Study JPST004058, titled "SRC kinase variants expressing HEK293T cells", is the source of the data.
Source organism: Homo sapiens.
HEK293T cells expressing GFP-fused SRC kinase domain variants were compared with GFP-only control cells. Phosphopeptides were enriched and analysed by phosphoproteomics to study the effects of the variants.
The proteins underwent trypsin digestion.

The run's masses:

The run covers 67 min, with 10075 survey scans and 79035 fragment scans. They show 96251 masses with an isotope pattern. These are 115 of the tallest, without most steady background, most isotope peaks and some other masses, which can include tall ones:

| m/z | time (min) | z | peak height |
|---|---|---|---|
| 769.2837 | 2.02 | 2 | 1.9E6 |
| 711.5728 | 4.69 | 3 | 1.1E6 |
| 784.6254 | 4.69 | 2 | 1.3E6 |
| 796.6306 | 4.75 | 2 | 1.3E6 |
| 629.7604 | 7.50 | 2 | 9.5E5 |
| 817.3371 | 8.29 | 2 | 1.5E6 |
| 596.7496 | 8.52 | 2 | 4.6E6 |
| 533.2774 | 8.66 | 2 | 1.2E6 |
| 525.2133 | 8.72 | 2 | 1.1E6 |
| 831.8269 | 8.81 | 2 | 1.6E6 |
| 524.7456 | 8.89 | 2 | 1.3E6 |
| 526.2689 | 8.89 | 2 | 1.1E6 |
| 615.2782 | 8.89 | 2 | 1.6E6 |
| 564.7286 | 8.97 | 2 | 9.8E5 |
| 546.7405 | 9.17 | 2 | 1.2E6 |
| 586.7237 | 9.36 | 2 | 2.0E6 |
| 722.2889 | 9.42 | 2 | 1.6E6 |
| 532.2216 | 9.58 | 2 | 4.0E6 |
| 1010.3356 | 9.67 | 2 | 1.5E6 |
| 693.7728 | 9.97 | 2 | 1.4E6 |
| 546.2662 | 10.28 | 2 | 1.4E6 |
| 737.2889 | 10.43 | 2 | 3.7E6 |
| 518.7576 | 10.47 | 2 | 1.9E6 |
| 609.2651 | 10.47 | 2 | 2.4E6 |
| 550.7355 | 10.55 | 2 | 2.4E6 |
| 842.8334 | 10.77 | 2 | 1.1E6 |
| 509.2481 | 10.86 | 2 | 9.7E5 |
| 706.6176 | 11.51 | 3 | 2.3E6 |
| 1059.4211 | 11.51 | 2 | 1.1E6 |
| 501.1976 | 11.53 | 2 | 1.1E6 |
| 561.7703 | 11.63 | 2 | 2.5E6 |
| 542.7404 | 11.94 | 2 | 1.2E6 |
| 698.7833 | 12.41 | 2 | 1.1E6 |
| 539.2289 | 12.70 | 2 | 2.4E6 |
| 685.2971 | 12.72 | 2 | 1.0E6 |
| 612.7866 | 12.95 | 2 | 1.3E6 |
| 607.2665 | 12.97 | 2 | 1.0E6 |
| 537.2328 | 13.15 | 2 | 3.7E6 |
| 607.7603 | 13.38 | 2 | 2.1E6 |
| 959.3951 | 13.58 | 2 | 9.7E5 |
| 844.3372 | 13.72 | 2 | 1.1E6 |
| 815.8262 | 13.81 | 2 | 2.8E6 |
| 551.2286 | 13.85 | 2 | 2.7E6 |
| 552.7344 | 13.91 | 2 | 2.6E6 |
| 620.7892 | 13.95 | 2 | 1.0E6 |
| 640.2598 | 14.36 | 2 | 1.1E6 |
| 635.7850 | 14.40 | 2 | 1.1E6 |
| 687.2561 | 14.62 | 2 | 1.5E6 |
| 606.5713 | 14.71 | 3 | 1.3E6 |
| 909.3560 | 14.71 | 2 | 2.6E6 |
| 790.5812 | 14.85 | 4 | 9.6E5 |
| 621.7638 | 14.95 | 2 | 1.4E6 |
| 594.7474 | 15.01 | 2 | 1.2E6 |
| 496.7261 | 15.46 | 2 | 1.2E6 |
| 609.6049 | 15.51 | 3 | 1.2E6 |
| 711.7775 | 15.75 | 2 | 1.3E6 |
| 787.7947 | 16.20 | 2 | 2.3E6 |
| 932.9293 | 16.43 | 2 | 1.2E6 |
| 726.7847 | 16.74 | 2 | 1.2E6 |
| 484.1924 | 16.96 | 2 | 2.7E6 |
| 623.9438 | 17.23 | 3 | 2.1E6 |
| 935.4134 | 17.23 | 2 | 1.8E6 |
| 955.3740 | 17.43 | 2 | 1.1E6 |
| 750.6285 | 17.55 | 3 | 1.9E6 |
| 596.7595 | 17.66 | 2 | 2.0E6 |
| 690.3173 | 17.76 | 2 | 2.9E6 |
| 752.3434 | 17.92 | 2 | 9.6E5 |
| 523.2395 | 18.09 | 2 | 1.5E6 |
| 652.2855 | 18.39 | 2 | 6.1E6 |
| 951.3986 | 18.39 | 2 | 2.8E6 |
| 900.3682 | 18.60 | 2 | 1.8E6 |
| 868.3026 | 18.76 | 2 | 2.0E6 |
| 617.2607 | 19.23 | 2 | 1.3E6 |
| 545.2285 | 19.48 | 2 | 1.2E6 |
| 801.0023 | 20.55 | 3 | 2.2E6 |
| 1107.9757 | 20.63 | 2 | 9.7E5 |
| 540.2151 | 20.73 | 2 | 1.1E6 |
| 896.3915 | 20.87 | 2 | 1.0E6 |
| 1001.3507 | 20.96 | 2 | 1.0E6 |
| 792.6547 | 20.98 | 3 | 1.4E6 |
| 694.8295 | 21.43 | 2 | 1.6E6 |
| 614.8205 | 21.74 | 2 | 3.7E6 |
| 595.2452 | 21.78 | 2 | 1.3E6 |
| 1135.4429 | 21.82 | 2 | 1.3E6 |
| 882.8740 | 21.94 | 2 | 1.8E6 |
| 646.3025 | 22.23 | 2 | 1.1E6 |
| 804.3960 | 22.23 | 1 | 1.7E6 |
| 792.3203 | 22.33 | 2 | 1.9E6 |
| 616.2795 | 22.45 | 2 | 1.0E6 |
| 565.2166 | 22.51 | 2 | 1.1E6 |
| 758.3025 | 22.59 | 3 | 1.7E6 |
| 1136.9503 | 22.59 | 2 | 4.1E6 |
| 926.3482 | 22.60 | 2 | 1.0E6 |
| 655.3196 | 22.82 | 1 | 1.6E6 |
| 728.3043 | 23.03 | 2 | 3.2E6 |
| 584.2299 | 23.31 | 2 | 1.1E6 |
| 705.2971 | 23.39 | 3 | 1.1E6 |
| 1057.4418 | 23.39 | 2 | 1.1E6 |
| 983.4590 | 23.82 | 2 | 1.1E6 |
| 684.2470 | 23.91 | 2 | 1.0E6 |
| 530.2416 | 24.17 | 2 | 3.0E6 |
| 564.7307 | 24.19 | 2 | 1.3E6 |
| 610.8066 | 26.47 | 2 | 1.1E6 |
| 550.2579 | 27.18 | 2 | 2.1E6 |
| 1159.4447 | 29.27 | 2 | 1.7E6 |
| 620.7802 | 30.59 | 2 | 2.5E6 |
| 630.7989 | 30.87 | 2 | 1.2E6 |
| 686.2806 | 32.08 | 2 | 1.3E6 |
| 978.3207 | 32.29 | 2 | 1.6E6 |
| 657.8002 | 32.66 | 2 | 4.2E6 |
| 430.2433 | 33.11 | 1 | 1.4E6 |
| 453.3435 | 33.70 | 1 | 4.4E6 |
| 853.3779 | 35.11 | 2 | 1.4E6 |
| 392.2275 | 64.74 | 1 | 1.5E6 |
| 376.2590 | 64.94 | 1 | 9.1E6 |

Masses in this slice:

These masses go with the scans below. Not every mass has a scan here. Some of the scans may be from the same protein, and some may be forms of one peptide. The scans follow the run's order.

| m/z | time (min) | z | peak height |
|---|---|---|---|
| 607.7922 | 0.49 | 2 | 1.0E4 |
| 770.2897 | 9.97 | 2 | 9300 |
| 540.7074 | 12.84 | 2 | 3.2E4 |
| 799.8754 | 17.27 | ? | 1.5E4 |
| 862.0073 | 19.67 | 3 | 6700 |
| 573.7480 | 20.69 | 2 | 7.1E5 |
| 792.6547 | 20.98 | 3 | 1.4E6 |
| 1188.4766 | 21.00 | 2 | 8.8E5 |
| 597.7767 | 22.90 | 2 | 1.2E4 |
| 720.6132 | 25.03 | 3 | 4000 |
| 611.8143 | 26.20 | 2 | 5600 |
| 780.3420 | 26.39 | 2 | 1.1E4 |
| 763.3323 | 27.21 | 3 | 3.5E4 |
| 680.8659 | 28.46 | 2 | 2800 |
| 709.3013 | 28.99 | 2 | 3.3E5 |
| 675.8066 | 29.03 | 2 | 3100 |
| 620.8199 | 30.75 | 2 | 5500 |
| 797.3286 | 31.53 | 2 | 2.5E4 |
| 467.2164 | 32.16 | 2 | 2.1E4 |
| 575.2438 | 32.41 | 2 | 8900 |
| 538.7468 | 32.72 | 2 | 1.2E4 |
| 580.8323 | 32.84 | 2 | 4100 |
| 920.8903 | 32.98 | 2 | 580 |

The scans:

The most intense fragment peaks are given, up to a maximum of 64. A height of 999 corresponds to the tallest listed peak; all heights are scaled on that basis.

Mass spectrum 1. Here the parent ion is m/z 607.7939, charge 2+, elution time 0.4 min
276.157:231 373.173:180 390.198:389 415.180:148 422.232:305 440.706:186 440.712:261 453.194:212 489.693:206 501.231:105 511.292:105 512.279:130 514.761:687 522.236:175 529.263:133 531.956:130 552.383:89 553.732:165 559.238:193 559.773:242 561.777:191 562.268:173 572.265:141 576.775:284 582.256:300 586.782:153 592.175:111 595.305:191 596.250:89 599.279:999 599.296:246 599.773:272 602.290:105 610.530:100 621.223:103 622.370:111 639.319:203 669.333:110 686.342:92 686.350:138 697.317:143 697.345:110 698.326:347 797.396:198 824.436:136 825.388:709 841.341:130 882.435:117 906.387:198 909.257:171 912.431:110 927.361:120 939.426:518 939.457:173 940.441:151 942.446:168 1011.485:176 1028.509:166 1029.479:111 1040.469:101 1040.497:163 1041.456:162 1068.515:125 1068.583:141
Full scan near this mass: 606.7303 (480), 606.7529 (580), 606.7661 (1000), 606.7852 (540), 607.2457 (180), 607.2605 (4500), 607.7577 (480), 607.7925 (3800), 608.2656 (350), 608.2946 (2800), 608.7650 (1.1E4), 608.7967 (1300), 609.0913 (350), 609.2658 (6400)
Peak annotations: 276.16 y2, 373.17 y3-17, 390.20 y3, 501.23 y4-17, 514.76 y9^2+, 572.27 y5-17, 599.28 precursor-17^2+, 669.33 y6-17, 686.35 y6, 697.32 b7, 797.40 a8, 824.44 y7-18, 825.39 b8, 939.43 b9, 1011.49 y9-17, 1028.51 y9
Proposed peptide: GEGERPAQNEK 99%
Protein: Heterogeneous nuclear ribonucleoprotein M (HNRNPM, P52272)

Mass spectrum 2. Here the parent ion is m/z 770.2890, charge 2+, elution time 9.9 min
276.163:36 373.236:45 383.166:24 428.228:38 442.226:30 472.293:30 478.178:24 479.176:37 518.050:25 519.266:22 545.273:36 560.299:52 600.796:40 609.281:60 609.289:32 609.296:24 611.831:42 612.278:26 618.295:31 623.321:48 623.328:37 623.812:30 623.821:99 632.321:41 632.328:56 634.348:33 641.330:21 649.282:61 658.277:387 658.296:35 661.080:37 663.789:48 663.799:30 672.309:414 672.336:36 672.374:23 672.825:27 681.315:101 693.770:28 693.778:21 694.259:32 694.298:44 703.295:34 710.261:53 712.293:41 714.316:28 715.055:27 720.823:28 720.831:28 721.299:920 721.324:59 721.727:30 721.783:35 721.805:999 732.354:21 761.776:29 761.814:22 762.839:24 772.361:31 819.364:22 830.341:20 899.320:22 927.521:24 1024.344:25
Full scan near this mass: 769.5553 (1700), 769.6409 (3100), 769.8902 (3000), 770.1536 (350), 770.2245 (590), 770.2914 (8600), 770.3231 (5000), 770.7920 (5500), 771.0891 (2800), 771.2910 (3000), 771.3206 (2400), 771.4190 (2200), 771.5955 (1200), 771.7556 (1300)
Peak annotations: 478.18 b4, 479.18 y3, 609.29 y9-98^2+, 634.35 y5-98, 649.28 y9-18^2+, 658.28 y9^2+, 710.26 b6-98, 714.32 y5-18, 721.30 precursor-98^2+, 761.78 precursor-17^2+, 899.32 y6
Proposed peptide: GS[+79.9663]PRYS[+79.9663]PRHS[+79.9663]R 60%; alternatively GS[+79.9663]PRY[+79.9663]SPRHS[+79.9663]R 35%
Protein: Serine/arginine-rich splicing factor 1 (SRSF1, Q07955)

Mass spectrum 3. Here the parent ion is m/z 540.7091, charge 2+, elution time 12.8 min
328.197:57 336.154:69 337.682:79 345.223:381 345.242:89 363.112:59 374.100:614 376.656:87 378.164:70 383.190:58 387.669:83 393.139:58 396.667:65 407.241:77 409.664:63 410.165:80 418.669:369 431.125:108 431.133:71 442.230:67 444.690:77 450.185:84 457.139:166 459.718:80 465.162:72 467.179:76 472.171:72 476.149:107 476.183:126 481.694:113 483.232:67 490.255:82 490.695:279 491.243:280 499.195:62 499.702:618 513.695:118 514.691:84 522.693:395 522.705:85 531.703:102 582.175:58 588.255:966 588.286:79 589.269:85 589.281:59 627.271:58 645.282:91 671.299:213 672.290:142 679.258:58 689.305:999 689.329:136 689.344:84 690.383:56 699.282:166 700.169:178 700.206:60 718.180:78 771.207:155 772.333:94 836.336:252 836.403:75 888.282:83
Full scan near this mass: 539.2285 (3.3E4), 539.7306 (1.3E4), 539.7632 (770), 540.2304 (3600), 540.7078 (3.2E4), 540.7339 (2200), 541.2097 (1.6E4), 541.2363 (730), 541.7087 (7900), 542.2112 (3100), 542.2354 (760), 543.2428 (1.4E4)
Peak annotations: 328.20 y3-17, 336.15 y5-18^2+, 345.22 y3, 374.10 b3-18, 409.66 y6-18^2+, 410.17 y6-17^2+, 418.67 y6^2+, 467.18 y7-18^2+, 476.18 y7^2+, 531.70 precursor-18^2+, 588.26 y4, 671.30 y5-18, 689.31 y5, 718.18 b5-18, 772.33 y6-64, 836.34 y6, 888.28 b7-18
Proposed peptide: EDM[+15.9949]TY[+79.9663]AVR 99%
Protein: Serine/arginine-rich splicing factor 1 (SRSF1, Q07955)

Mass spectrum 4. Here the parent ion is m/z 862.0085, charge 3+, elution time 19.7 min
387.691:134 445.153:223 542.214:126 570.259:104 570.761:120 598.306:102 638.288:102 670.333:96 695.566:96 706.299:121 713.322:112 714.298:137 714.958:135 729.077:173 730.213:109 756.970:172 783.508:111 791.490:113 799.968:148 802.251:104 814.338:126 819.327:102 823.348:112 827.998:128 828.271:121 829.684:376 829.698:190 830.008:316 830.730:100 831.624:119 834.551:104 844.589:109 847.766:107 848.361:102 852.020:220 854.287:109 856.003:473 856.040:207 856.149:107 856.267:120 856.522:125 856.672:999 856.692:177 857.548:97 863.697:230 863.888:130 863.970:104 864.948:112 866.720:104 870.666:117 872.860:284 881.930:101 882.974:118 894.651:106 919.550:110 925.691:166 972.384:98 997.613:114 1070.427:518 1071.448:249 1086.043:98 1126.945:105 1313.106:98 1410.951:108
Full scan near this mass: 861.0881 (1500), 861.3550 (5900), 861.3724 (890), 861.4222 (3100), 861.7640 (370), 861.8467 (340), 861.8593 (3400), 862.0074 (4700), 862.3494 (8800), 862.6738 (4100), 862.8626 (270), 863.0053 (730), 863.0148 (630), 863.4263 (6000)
Peak annotations: 445.15 b4, 542.21 b5, 570.26 y9^2+, 570.76 y9^2+ isotope, 756.97 y18^3+, 856.00 precursor-18^3+, 872.86 y14-98^2+, 1070.43 y17^2+
Proposed peptide: EGEEPTVY[+79.9663]SDEEEPKDES[+79.9663]ARK 55%; alternatively other 45%
Protein: Membrane-associated progesterone receptor component 1 (PGRMC1, O00264), if the peptide is right

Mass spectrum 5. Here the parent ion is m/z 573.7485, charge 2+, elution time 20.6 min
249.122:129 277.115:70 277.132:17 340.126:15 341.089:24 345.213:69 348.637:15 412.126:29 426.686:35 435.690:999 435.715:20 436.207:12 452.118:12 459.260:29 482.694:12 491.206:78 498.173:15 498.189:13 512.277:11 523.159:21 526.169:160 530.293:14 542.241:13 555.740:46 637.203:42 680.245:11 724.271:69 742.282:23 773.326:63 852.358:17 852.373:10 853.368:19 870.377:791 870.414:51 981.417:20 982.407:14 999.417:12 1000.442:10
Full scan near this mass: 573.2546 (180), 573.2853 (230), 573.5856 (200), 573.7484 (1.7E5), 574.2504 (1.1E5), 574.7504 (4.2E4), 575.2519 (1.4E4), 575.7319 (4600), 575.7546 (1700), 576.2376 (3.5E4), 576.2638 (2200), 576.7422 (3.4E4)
Peak annotations: 249.12 a2, 277.12 b2, 341.09 internal PY[+79.9663], 345.21 y3, 412.13 internal PY[+79.9663]A, 426.69 y7-18^2+, 435.69 y7^2+, 459.26 y4, 491.21 y8-18^2+, 512.28 y5-18, 526.17 internal PY[+79.9663]AN, 530.29 y5, 724.27 internal PY[+79.9663]ANPT, 773.33 y6, 852.36 y7-18, 870.38 y7, 981.42 y8-18, 999.42 y8
Proposed peptide: FEPY[+79.9663]ANPTK 99%
Protein: Heterogeneous nuclear ribonucleoprotein M (HNRNPM, P52272)

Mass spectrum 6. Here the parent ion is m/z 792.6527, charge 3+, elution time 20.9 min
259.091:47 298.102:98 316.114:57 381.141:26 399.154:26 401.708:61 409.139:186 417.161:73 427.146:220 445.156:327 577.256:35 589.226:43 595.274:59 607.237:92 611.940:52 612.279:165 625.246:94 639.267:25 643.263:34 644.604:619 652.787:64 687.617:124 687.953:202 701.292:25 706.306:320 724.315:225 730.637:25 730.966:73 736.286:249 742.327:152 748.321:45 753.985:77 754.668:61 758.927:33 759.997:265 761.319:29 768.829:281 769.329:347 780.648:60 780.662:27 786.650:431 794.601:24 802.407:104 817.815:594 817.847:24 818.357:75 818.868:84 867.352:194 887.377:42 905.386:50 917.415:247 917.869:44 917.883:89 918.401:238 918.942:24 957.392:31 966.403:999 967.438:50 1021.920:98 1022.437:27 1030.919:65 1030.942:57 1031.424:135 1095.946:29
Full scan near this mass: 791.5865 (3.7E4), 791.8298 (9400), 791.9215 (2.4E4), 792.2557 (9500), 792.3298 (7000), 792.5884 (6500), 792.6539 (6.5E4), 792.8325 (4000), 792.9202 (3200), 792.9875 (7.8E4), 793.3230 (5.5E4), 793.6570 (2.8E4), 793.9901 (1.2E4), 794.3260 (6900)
Peak annotations: 259.09 internal EE, 298.10 b3-18, 316.11 b3, 401.71 y7^2+, 417.16 a4, 427.15 b4-18, 445.16 b4, 577.26 y5, 595.27 y10^2+, 625.25 b6-18, 643.26 b6, 652.79 y11^2+, 687.62 y17^3+, 687.95 y17^3+ isotope, 724.32 b7-18, 736.29 y12^2+, 742.33 b7, 760.00 precursor-98^3+, 768.83 y13-98^2+, 769.33 y13-98^2+ isotope, 786.65 precursor-18^3+, 802.41 y7, 817.82 y13^2+, 818.36 y14-98^2+, 867.35 y14^2+, 887.38 b8-18, 905.39 b8, 917.42 y16-98^2+, 917.87 y15^2+, 957.39 y16-18^2+, 966.40 y16^2+, 1021.92 y17-18^2+, 1030.92 y17^2+, 1031.42 y17^2+ isotope
Proposed peptide: EGEEPTVYS[+79.9663]DEEEPKDESAR 99%
Protein: Membrane-associated progesterone receptor component 1 (PGRMC1, O00264)

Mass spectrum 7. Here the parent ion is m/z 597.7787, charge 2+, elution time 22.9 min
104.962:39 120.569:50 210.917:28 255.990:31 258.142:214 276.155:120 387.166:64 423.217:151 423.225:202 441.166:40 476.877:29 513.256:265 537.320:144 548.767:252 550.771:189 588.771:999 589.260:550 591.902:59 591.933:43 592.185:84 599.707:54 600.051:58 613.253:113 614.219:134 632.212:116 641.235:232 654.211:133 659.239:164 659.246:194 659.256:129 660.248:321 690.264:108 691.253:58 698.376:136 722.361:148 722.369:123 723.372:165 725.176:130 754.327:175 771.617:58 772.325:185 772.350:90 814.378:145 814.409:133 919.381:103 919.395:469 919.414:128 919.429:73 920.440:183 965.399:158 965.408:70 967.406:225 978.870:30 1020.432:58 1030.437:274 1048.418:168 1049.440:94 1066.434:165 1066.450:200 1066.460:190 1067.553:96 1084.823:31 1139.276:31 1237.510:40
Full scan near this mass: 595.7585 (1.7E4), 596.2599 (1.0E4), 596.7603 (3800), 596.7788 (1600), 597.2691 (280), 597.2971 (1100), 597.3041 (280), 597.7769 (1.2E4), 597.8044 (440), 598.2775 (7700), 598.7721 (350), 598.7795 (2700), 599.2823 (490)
Peak annotations: 258.14 y2-18, 276.16 y2, 423.23 y3, 588.77 precursor-18^2+, 589.26 precursor-17^2+, 641.24 b5-18, 659.25 b5, 722.37 y6, 754.33 b6-18, 772.33 b6, 919.40 b7, 965.40 y7, 1030.44 b8-18, 1066.45 y8
Proposed peptide: KTY[+79.9663]GEIFEK 99%
Protein: NADH dehydrogenase [ubiquinone] 1 subunit C2 (NDUFC2, O95298)

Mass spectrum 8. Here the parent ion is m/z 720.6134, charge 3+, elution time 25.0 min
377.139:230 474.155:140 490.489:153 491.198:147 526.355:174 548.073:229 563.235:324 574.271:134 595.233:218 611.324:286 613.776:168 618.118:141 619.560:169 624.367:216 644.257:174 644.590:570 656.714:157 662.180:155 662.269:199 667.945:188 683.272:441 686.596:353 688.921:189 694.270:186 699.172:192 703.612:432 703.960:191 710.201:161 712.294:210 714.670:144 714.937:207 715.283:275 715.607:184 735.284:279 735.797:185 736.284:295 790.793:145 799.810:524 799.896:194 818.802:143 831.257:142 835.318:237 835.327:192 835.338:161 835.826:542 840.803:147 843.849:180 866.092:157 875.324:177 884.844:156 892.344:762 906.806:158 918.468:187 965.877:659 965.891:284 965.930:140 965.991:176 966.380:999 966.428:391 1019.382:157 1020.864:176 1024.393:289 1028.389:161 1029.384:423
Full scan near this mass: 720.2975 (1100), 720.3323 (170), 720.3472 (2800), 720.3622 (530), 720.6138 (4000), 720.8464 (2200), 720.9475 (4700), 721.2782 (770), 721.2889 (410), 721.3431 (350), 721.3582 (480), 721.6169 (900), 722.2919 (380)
Peak annotations: 377.14 b3, 474.16 b4-17, 491.20 b4, 595.23 y13^3+, 611.32 y5, 613.78 y9^2+, 644.26 y14^3+, 714.94 precursor-17^3+, 735.28 y10^2+, 790.79 y11-18^2+, 799.81 y11^2+, 835.33 y12^2+, 892.34 y13^2+, 965.88 y14^2+
Proposed peptide: NDFNAEY[+79.9663]SEY[+79.9663]RDLHAR 90%
Protein: RNA polymerase II elongation factor ELL (ELL, P55199)

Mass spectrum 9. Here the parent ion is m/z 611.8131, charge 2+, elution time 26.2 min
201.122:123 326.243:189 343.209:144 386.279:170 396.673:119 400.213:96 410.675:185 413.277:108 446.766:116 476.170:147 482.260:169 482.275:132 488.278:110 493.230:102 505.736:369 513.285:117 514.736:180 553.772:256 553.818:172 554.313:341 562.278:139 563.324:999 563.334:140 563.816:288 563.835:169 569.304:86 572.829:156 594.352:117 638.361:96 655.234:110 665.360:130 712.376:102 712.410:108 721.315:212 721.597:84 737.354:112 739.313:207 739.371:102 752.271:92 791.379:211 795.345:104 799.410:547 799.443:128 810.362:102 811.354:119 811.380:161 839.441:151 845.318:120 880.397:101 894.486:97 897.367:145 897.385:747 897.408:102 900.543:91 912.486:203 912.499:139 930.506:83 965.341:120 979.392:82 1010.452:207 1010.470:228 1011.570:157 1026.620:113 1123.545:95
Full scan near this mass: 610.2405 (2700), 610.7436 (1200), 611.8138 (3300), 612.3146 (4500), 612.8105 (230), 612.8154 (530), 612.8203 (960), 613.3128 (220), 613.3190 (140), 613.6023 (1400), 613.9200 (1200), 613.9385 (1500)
Peak annotations: 326.24 b3, 343.21 y3, 396.67 y7-18^2+, 400.21 y8-98^2+, 413.28 b4, 505.74 y9^2+, 513.29 y5-98, 553.77 y10-17^2+, 562.28 y10^2+, 594.35 b6-18, 712.38 y7-98, 721.32 y6-18, 739.31 y6, 799.41 y8-98, 810.36 y7, 897.39 y8, 912.49 y9-98, 1010.47 y9, 1123.55 y10
Proposed peptide: VLLSAQTS[+79.9663]PAR 95%; alternatively VLLSAQT[+79.9663]SPAR 5%
Protein: Fas-activated serine/threonine kinase (FASTK, Q14296)

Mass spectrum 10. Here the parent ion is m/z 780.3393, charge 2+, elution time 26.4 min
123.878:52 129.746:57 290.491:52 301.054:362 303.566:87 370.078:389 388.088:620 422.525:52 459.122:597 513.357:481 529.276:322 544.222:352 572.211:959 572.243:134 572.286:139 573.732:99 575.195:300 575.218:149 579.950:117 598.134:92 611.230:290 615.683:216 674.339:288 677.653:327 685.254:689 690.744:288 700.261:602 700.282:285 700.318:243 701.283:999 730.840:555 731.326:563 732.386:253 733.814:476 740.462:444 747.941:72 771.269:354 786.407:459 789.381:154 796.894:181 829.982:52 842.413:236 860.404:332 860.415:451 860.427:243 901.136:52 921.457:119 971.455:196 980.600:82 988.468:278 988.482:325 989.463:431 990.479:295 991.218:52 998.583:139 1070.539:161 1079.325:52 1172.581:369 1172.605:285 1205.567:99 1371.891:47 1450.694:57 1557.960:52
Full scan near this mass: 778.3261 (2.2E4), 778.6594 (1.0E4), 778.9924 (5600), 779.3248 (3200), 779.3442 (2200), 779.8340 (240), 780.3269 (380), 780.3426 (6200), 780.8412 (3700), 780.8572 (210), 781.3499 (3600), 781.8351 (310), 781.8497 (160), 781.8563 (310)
Peak annotations: 370.08 b3-18, 388.09 b3, 459.12 b4, 572.21 b5, 674.34 y5, 700.26 b6, 789.38 y6, 842.41 y7-18, 860.42 y7, 971.46 y8-17, 988.47 y8, 1172.58 y10
Proposed peptide: SGY[+79.9663]AIQADEEQLR 99%
Protein: Nucleoporin p54 (NUP54, Q7Z3B4)

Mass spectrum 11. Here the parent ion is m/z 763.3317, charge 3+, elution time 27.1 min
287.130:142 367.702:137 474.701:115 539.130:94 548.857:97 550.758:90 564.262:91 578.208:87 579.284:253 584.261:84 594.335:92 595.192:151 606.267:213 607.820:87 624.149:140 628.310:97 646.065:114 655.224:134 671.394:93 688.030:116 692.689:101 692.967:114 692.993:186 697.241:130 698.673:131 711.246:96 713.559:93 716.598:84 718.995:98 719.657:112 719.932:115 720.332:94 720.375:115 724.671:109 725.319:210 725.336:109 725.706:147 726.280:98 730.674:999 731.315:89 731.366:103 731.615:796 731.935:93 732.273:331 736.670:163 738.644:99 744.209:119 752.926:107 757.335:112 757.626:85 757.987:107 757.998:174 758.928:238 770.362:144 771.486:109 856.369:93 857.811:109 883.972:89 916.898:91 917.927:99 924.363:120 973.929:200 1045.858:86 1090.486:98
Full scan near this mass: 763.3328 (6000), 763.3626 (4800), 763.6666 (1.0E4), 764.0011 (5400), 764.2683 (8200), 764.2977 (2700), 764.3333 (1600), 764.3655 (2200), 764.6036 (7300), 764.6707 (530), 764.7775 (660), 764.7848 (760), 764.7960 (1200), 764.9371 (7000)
Peak annotations: 584.26 b5, 607.82 y11-98^2+, 692.97 y17^3+, 720.38 y13-98^2+, 725.32 y18^3+, 730.67 precursor-98^3+, 757.34 precursor-18^3+, 916.90 y15^2+, 973.93 b17-98^2+
Proposed peptide: NPEDKS[+79.9663]PQLSLS[+79.9663]PRPAS[+79.9663]PK 45%; alternatively NPEDKS[+79.9663]PQLS[+79.9663]LSPRPAS[+79.9663]PK 25%; alternatively NPEDKS[+79.9663]PQLS[+79.9663]LS[+79.9663]PRPASPK 10%; alternatively other 20%
Protein: Protein Wiz (WIZ, O95785), if the peptide is right

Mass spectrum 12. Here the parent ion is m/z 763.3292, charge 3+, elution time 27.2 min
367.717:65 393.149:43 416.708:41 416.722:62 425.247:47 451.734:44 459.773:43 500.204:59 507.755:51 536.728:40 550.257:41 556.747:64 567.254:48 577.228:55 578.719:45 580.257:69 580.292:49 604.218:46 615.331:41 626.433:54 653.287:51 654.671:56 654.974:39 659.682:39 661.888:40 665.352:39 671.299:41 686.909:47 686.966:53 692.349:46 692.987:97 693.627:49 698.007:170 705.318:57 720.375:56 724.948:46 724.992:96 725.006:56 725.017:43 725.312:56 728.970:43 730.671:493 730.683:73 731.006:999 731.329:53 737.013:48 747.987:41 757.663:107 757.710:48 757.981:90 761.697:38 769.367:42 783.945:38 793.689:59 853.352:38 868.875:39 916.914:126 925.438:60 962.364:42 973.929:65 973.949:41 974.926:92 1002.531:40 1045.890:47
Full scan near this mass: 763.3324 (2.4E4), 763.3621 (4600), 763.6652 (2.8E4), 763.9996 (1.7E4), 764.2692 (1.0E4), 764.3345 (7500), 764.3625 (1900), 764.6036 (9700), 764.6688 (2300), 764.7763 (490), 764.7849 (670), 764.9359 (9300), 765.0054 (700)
Peak annotations: 367.72 y7-98^2+, 393.15 y3-18, 416.71 y7^2+, 500.20 y8^2+, 507.76 y9-98^2+, 536.73 b9-17^2+, 556.75 y9^2+, 653.29 b6-98, 720.38 y13-98^2+, 725.31 y18^3+, 730.67 precursor-98^3+, 731.01 precursor-98^3+ isotope, 757.66 precursor-17^3+, 769.37 y13^2+, 916.91 y15^2+, 925.44 y16-98^2+, 973.93 b17-98^2+
Proposed peptide: NPEDKS[+79.9663]PQLSLS[+79.9663]PRPAS[+79.9663]PK 80%; alternatively other 20%
Protein: Protein Wiz (WIZ, O95785), if the peptide is right

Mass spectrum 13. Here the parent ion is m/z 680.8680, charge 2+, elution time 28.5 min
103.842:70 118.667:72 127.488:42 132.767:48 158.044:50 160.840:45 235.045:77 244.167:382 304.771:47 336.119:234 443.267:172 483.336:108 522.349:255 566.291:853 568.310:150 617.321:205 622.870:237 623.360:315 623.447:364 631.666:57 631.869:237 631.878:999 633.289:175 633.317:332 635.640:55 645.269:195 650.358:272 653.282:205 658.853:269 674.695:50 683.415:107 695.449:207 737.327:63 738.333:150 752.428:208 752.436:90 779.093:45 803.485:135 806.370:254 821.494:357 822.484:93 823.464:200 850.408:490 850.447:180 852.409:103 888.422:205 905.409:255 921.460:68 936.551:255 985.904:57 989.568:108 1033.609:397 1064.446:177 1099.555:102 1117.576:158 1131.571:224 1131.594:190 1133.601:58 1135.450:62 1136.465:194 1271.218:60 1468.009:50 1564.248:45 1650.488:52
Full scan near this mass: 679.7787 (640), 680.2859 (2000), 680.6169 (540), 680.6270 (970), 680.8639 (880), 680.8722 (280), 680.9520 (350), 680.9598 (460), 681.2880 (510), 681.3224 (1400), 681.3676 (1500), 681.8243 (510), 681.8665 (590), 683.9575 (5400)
Peak annotations: 244.17 y2, 566.29 y11^2+, 568.31 y6-98, 631.88 precursor-98^2+, 695.45 b7, 737.33 y7, 752.43 y8-98, 821.49 b9-98, 823.46 y9-98, 850.41 y8, 921.46 y9, 936.55 y10-98, 1033.61 y11-98, 1099.56 b11-18, 1117.58 b11, 1131.57 y11
Proposed peptide: KTPLALAGS[+79.9663]PTPK 90%; alternatively KTPLALAGSPT[+79.9663]PK 5%
Protein: Protein Wiz (WIZ, O95785)

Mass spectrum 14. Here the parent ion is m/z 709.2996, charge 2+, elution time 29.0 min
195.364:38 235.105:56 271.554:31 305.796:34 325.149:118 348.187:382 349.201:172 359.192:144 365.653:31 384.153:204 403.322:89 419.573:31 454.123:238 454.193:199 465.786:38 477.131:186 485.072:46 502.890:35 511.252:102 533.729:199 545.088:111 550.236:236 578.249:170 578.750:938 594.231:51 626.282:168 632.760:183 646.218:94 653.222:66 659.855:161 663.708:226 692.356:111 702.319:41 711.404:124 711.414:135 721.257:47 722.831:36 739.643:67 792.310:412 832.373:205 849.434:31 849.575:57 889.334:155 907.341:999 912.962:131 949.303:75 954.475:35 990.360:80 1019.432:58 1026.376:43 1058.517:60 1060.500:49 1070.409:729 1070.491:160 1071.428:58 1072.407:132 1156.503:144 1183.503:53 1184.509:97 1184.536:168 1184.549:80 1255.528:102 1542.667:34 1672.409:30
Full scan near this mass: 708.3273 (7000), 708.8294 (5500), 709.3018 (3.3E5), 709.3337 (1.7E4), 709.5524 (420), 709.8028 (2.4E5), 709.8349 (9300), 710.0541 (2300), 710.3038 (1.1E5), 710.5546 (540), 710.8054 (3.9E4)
Peak annotations: 235.11 b2, 348.19 b3, 359.19 y3-18, 511.25 b4, 626.28 b5, 792.31 y6, 889.33 y7-18, 907.34 y7, 1070.41 y8, 1183.50 y9
Proposed peptide: YALYDATY[+79.9663]ETK 90%
Protein: Cofilin-1 (CFL1, P23528) (or a close relative)

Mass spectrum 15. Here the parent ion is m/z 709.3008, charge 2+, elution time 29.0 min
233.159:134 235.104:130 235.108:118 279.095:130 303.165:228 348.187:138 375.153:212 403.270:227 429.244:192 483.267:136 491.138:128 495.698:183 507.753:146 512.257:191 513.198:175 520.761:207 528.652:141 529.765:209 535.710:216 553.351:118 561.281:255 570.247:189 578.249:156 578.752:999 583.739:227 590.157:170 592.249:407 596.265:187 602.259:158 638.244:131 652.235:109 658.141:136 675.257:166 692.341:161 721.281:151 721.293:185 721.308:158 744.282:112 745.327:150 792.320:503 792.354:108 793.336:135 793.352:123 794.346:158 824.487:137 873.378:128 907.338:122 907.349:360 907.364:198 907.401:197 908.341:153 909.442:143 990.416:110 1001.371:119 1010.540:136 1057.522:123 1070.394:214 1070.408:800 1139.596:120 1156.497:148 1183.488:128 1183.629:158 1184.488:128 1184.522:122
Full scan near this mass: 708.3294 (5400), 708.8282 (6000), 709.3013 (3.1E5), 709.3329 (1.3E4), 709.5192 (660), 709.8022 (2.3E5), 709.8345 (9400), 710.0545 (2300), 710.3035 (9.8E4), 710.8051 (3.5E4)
The same precursor as scan 14 and at about the same time. Shared peaks include scan 14's b2, b3, y6, y7, y8 and y9.
Peak annotations: 235.11 b2, 348.19 b3, 535.71 y8^2+, 583.74 y9-17^2+, 592.25 y9^2+, 721.28 y5, 792.32 y6, 907.35 y7, 1070.41 y8, 1183.49 y9, 1184.49 y9 isotope
Proposed peptide: YALYDATY[+79.9663]ETK 99%
Protein: Cofilin-1 (CFL1, P23528) (or a close relative)

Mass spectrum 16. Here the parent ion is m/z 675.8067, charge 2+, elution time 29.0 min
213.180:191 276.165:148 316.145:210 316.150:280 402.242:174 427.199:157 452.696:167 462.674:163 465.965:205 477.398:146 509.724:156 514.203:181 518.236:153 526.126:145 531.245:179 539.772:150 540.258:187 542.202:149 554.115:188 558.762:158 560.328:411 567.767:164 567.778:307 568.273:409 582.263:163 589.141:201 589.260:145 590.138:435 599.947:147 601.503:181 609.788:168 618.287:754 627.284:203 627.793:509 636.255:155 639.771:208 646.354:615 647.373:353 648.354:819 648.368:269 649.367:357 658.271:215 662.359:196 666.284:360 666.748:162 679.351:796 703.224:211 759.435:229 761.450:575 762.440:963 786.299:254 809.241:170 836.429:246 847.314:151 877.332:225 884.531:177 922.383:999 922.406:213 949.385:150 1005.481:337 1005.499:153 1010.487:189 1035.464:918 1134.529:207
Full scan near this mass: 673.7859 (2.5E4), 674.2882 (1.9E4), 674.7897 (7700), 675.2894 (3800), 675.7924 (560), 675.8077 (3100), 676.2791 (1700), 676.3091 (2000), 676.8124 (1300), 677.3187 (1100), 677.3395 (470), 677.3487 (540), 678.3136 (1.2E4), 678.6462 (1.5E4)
Peak annotations: 316.15 b3, 402.24 y3, 509.72 y7-17^2+, 518.24 y7^2+, 567.77 y8^2+, 679.35 y5, 786.30 b6, 922.38 y6, 949.39 b7, 1035.46 y7, 1134.53 y8
Proposed peptide: SEVIY[+79.9663]NYVQR 99%
Protein: BTB/POZ domain-containing protein KCTD20 (KCTD20, Q7Z5Y7)

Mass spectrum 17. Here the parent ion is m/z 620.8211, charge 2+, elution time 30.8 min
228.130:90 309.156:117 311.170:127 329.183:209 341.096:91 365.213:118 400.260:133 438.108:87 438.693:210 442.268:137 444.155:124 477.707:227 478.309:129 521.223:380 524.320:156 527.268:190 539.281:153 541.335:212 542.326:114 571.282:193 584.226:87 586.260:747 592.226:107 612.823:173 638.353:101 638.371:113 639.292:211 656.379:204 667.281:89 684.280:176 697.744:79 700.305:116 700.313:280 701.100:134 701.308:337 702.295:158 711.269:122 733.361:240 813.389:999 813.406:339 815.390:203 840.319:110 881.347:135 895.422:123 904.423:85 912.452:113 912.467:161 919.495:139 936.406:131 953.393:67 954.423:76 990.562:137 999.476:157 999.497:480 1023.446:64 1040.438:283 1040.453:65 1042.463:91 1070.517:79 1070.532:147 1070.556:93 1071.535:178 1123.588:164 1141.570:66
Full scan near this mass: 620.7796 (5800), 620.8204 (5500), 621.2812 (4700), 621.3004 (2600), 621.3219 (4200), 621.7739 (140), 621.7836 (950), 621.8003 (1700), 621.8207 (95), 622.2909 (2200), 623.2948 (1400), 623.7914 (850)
Peak annotations: 311.17 b4-18, 329.18 b4, 541.34 b6, 571.28 y10^2+, 586.26 y4, 638.35 b7-17, 700.31 y5, 813.39 y6, 895.42 y7-17, 912.45 y7, 999.50 y8, 1070.53 y9, 1071.54 y9 isotope, 1141.57 y10
Proposed peptide: VAASVLNPY[+79.9663]VK 99%
Protein: ATP synthase peripheral stalk subunit OSCP, mitochondrial (ATP5PO, P48047)

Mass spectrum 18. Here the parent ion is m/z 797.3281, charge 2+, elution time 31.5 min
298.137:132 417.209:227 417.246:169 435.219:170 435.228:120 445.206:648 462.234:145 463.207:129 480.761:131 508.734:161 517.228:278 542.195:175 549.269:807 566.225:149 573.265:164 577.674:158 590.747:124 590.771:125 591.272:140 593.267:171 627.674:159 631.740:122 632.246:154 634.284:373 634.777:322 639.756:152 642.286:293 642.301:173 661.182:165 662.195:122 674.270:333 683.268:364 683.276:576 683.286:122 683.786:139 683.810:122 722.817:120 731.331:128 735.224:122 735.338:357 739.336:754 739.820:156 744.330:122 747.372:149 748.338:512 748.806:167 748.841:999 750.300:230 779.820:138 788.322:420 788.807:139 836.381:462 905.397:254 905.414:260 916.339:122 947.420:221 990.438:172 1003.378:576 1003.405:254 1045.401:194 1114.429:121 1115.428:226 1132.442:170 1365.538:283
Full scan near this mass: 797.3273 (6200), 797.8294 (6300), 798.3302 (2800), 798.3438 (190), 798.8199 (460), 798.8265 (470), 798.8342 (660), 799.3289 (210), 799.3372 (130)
Peak annotations: 298.14 b3-18, 445.21 b4-18, 462.23 y3, 517.23 y9-98^2+, 549.27 y4, 566.23 y9^2+, 573.27 b5-18, 590.77 y10-98^2+, 591.27 b5, 634.28 y11-98^2+, 639.76 y10^2+, 674.27 y11-18^2+, 683.27 y11^2+, 683.81 y12-98^2+, 735.34 y6, 748.34 precursor-98^2+, 788.32 precursor-18^2+, 788.81 precursor-17^2+, 836.38 y7, 905.40 y8-98, 916.34 b8, 947.42 b9-98, 1003.38 y8, 1045.40 b9, 1114.43 b10-18, 1132.44 b10, 1365.54 y11
Proposed peptide: EVSFQS[+79.9663]TGESEWK 98%
Protein: Complement component 1 Q subcomponent-binding protein, mitochondrial (C1QBP, Q07021)

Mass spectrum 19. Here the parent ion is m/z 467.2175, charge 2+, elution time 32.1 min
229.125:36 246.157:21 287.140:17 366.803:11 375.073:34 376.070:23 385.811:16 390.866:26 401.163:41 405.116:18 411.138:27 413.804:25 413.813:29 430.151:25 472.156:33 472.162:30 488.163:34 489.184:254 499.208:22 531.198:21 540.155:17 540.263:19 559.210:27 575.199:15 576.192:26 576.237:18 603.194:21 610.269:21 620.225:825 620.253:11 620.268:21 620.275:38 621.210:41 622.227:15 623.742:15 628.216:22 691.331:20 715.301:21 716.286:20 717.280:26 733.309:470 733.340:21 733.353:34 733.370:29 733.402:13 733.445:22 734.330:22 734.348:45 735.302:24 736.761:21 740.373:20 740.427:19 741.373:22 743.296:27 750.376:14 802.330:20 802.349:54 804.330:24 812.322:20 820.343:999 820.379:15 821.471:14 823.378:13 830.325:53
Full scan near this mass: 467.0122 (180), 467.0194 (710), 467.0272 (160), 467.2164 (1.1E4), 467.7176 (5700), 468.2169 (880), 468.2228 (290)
Peak annotations: 246.16 y2, 472.16 y3-17, 488.16 internal LMY[+79.9663], 489.18 y3, 603.19 y4-17, 620.23 y4, 716.29 y5-17, 733.31 y5, 802.33 y6-18, 820.34 y6
Proposed peptide: LSLMY[+79.9663]AR 99%
Protein: DNA-dependent protein kinase catalytic subunit (PRKDC, P78527)

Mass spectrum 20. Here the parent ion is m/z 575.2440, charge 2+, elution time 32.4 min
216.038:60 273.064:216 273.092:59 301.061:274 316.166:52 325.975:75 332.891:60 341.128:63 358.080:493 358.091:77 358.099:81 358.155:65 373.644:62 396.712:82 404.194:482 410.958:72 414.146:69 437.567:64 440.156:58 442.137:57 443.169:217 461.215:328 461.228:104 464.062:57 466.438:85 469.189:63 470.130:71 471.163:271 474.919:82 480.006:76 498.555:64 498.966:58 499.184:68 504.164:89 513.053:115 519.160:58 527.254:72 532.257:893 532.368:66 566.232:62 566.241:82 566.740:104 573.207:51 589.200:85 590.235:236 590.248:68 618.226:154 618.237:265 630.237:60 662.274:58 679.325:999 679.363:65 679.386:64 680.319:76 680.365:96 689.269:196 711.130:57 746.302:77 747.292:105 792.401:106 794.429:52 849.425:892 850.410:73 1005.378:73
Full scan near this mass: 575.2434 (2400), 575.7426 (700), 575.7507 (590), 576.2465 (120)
Peak annotations: 273.06 a2, 301.06 b2, 358.08 b3, 396.71 y7^2+, 404.19 y3, 443.17 a4, 461.22 y4, 471.16 b4, 532.26 y5, 566.24 precursor-18^2+, 566.74 precursor-17^2+, 590.24 a5, 618.24 b5, 679.33 y6, 689.27 b6, 746.30 b7, 792.40 y7, 849.43 y8
Proposed peptide: GY[+79.9663]GLFAGPC[+57.0215]K 99%
Protein: DNA-dependent protein kinase catalytic subunit (PRKDC, P78527)

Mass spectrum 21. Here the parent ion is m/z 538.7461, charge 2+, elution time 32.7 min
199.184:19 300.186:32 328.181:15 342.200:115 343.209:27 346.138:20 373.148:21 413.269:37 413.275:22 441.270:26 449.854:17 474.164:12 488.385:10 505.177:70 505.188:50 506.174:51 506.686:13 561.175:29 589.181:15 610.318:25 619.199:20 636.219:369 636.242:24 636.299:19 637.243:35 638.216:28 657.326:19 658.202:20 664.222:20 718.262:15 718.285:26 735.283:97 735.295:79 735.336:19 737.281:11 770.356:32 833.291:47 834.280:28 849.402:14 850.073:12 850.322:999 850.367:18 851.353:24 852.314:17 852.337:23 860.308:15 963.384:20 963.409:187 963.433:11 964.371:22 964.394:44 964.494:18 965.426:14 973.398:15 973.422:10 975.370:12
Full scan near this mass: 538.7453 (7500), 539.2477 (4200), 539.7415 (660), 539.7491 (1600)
Peak annotations: 199.18 a2, 342.20 b3, 413.28 a4, 441.27 b4, 505.18 y3, 561.18 internal VMY[+79.9663]S, 619.20 y4-17, 636.22 y4, 718.26 y5-17, 735.30 y5, 833.29 y6-17, 850.32 y6, 963.41 y7
Proposed peptide: ILDVMY[+79.9663]SR 99%
Protein: DNA-dependent protein kinase catalytic subunit (PRKDC, P78527)

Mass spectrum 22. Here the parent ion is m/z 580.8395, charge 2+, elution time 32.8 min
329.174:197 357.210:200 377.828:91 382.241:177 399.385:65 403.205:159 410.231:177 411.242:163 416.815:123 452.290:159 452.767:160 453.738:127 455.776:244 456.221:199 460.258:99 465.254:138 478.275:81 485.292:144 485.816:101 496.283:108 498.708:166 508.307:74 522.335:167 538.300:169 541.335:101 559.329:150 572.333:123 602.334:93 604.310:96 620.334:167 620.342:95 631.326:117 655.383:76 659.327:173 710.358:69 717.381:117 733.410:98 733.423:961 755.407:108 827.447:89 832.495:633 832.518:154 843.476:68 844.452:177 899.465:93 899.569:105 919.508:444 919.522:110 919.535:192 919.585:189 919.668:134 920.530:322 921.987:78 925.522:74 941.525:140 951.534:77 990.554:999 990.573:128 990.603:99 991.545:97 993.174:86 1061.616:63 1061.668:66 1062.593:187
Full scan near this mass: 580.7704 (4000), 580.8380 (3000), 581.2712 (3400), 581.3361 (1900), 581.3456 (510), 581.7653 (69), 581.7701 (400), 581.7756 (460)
Relative to scan 17, the neutral mass is about 79.96 Da lighter. The peaks in common include scan 17's b6. Moved by the same mass: scan 17's y5 to 620.34, y6 to 733.42, y7 to 832.50, y8 to 919.52, y9 to 990.55.
Peak annotations: 460.26 y8^2+, 541.34 b6, 572.33 precursor-17^2+, 620.34 y5, 655.38 b7, 733.42 y6, 832.50 y7, 919.52 y8, 990.55 y9, 1061.62 y10
Proposed peptide: VAASVLNPYVK 99%
Protein: ATP synthase peripheral stalk subunit OSCP, mitochondrial (ATP5PO, P48047)

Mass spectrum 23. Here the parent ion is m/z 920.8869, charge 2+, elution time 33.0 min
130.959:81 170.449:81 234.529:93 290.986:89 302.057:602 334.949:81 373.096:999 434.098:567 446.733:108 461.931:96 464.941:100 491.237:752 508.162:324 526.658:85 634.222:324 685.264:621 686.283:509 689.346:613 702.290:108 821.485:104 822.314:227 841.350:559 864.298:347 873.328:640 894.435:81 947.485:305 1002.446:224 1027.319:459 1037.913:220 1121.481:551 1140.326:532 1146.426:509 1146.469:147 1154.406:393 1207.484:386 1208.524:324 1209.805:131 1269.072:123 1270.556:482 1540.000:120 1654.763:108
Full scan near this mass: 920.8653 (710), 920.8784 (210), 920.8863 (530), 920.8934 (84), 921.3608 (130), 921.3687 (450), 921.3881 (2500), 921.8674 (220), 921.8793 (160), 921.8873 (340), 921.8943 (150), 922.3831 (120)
Peak annotations: 491.24 y5, 685.26 b5, 841.35 b7, 1270.56 y12
Proposed peptide: VVY[+79.9663]ENGVFMC[+57.0215]AEGTGK 90%
Protein: Dihydropyrimidinase-related protein 5 (DPYSL5, Q9BPU6)

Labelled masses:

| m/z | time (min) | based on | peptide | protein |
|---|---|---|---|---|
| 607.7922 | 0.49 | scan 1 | GEGERPAQNEK | HNRNPM |
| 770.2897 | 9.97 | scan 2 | GS[+79.9663]PRYS[+79.9663]PRHS[+79.9663]R (site uncertain) | SRSF1 |
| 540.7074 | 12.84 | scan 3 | EDM[+15.9949]TY[+79.9663]AVR | SRSF1 |
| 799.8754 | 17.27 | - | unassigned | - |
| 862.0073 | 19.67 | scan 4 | EGEEPTVY[+79.9663]SDEEEPKDES[+79.9663]ARK (uncertain) | PGRMC1, if the peptide is right |
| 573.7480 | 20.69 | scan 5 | FEPY[+79.9663]ANPTK | HNRNPM |
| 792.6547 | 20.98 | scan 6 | EGEEPTVYS[+79.9663]DEEEPKDESAR | PGRMC1 |
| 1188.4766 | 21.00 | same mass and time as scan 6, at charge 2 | EGEEPTVYS[+79.9663]DEEEPKDESAR | PGRMC1 |
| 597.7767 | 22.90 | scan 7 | KTY[+79.9663]GEIFEK | NDUFC2 |
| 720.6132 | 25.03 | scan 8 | NDFNAEY[+79.9663]SEY[+79.9663]RDLHAR | ELL |
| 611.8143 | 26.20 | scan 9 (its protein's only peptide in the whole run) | VLLSAQTS[+79.9663]PAR (site uncertain) | FASTK (rests on one peptide) |
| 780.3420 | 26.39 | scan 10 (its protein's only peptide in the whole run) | SGY[+79.9663]AIQADEEQLR | NUP54 (rests on one peptide) |
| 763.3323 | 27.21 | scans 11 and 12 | NPEDKS[+79.9663]PQLSLS[+79.9663]PRPAS[+79.9663]PK (uncertain) | WIZ, if the peptide is right |
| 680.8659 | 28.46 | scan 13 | KTPLALAGS[+79.9663]PTPK (site uncertain) | WIZ |
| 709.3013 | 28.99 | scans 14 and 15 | YALYDATY[+79.9663]ETK | CFL1 (or a close relative) |
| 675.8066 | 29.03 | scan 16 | SEVIY[+79.9663]NYVQR | KCTD20 |
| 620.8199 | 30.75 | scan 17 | VAASVLNPY[+79.9663]VK | ATP5PO |
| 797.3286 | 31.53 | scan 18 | EVSFQS[+79.9663]TGESEWK | C1QBP |
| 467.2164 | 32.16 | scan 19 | LSLMY[+79.9663]AR | PRKDC |
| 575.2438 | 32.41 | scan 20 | GY[+79.9663]GLFAGPC[+57.0215]K | PRKDC |
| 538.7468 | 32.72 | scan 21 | ILDVMY[+79.9663]SR | PRKDC |
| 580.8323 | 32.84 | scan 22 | VAASVLNPYVK | ATP5PO |
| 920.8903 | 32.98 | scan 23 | VVY[+79.9663]ENGVFMC[+57.0215]AEGTGK | DPYSL5 |

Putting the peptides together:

- Scans 1 and 5: 2 peptides of Heterogeneous nuclear ribonucleoprotein M (HNRNPM, P52272). These scans cover residues 38-48 and 61-69 of its 730 residues.
- Scans 2 and 3: 2 peptides of Serine/arginine-rich splicing factor 1 (SRSF1, Q07955). These scans cover residues 166-173 and 233-243 of its 248 residues.
- Scans 19, 20 and 21: 3 peptides of DNA-dependent protein kinase catalytic subunit (PRKDC, P78527). These scans cover residues 365-374, 1876-1883 and 2739-2745 of its 4128 residues.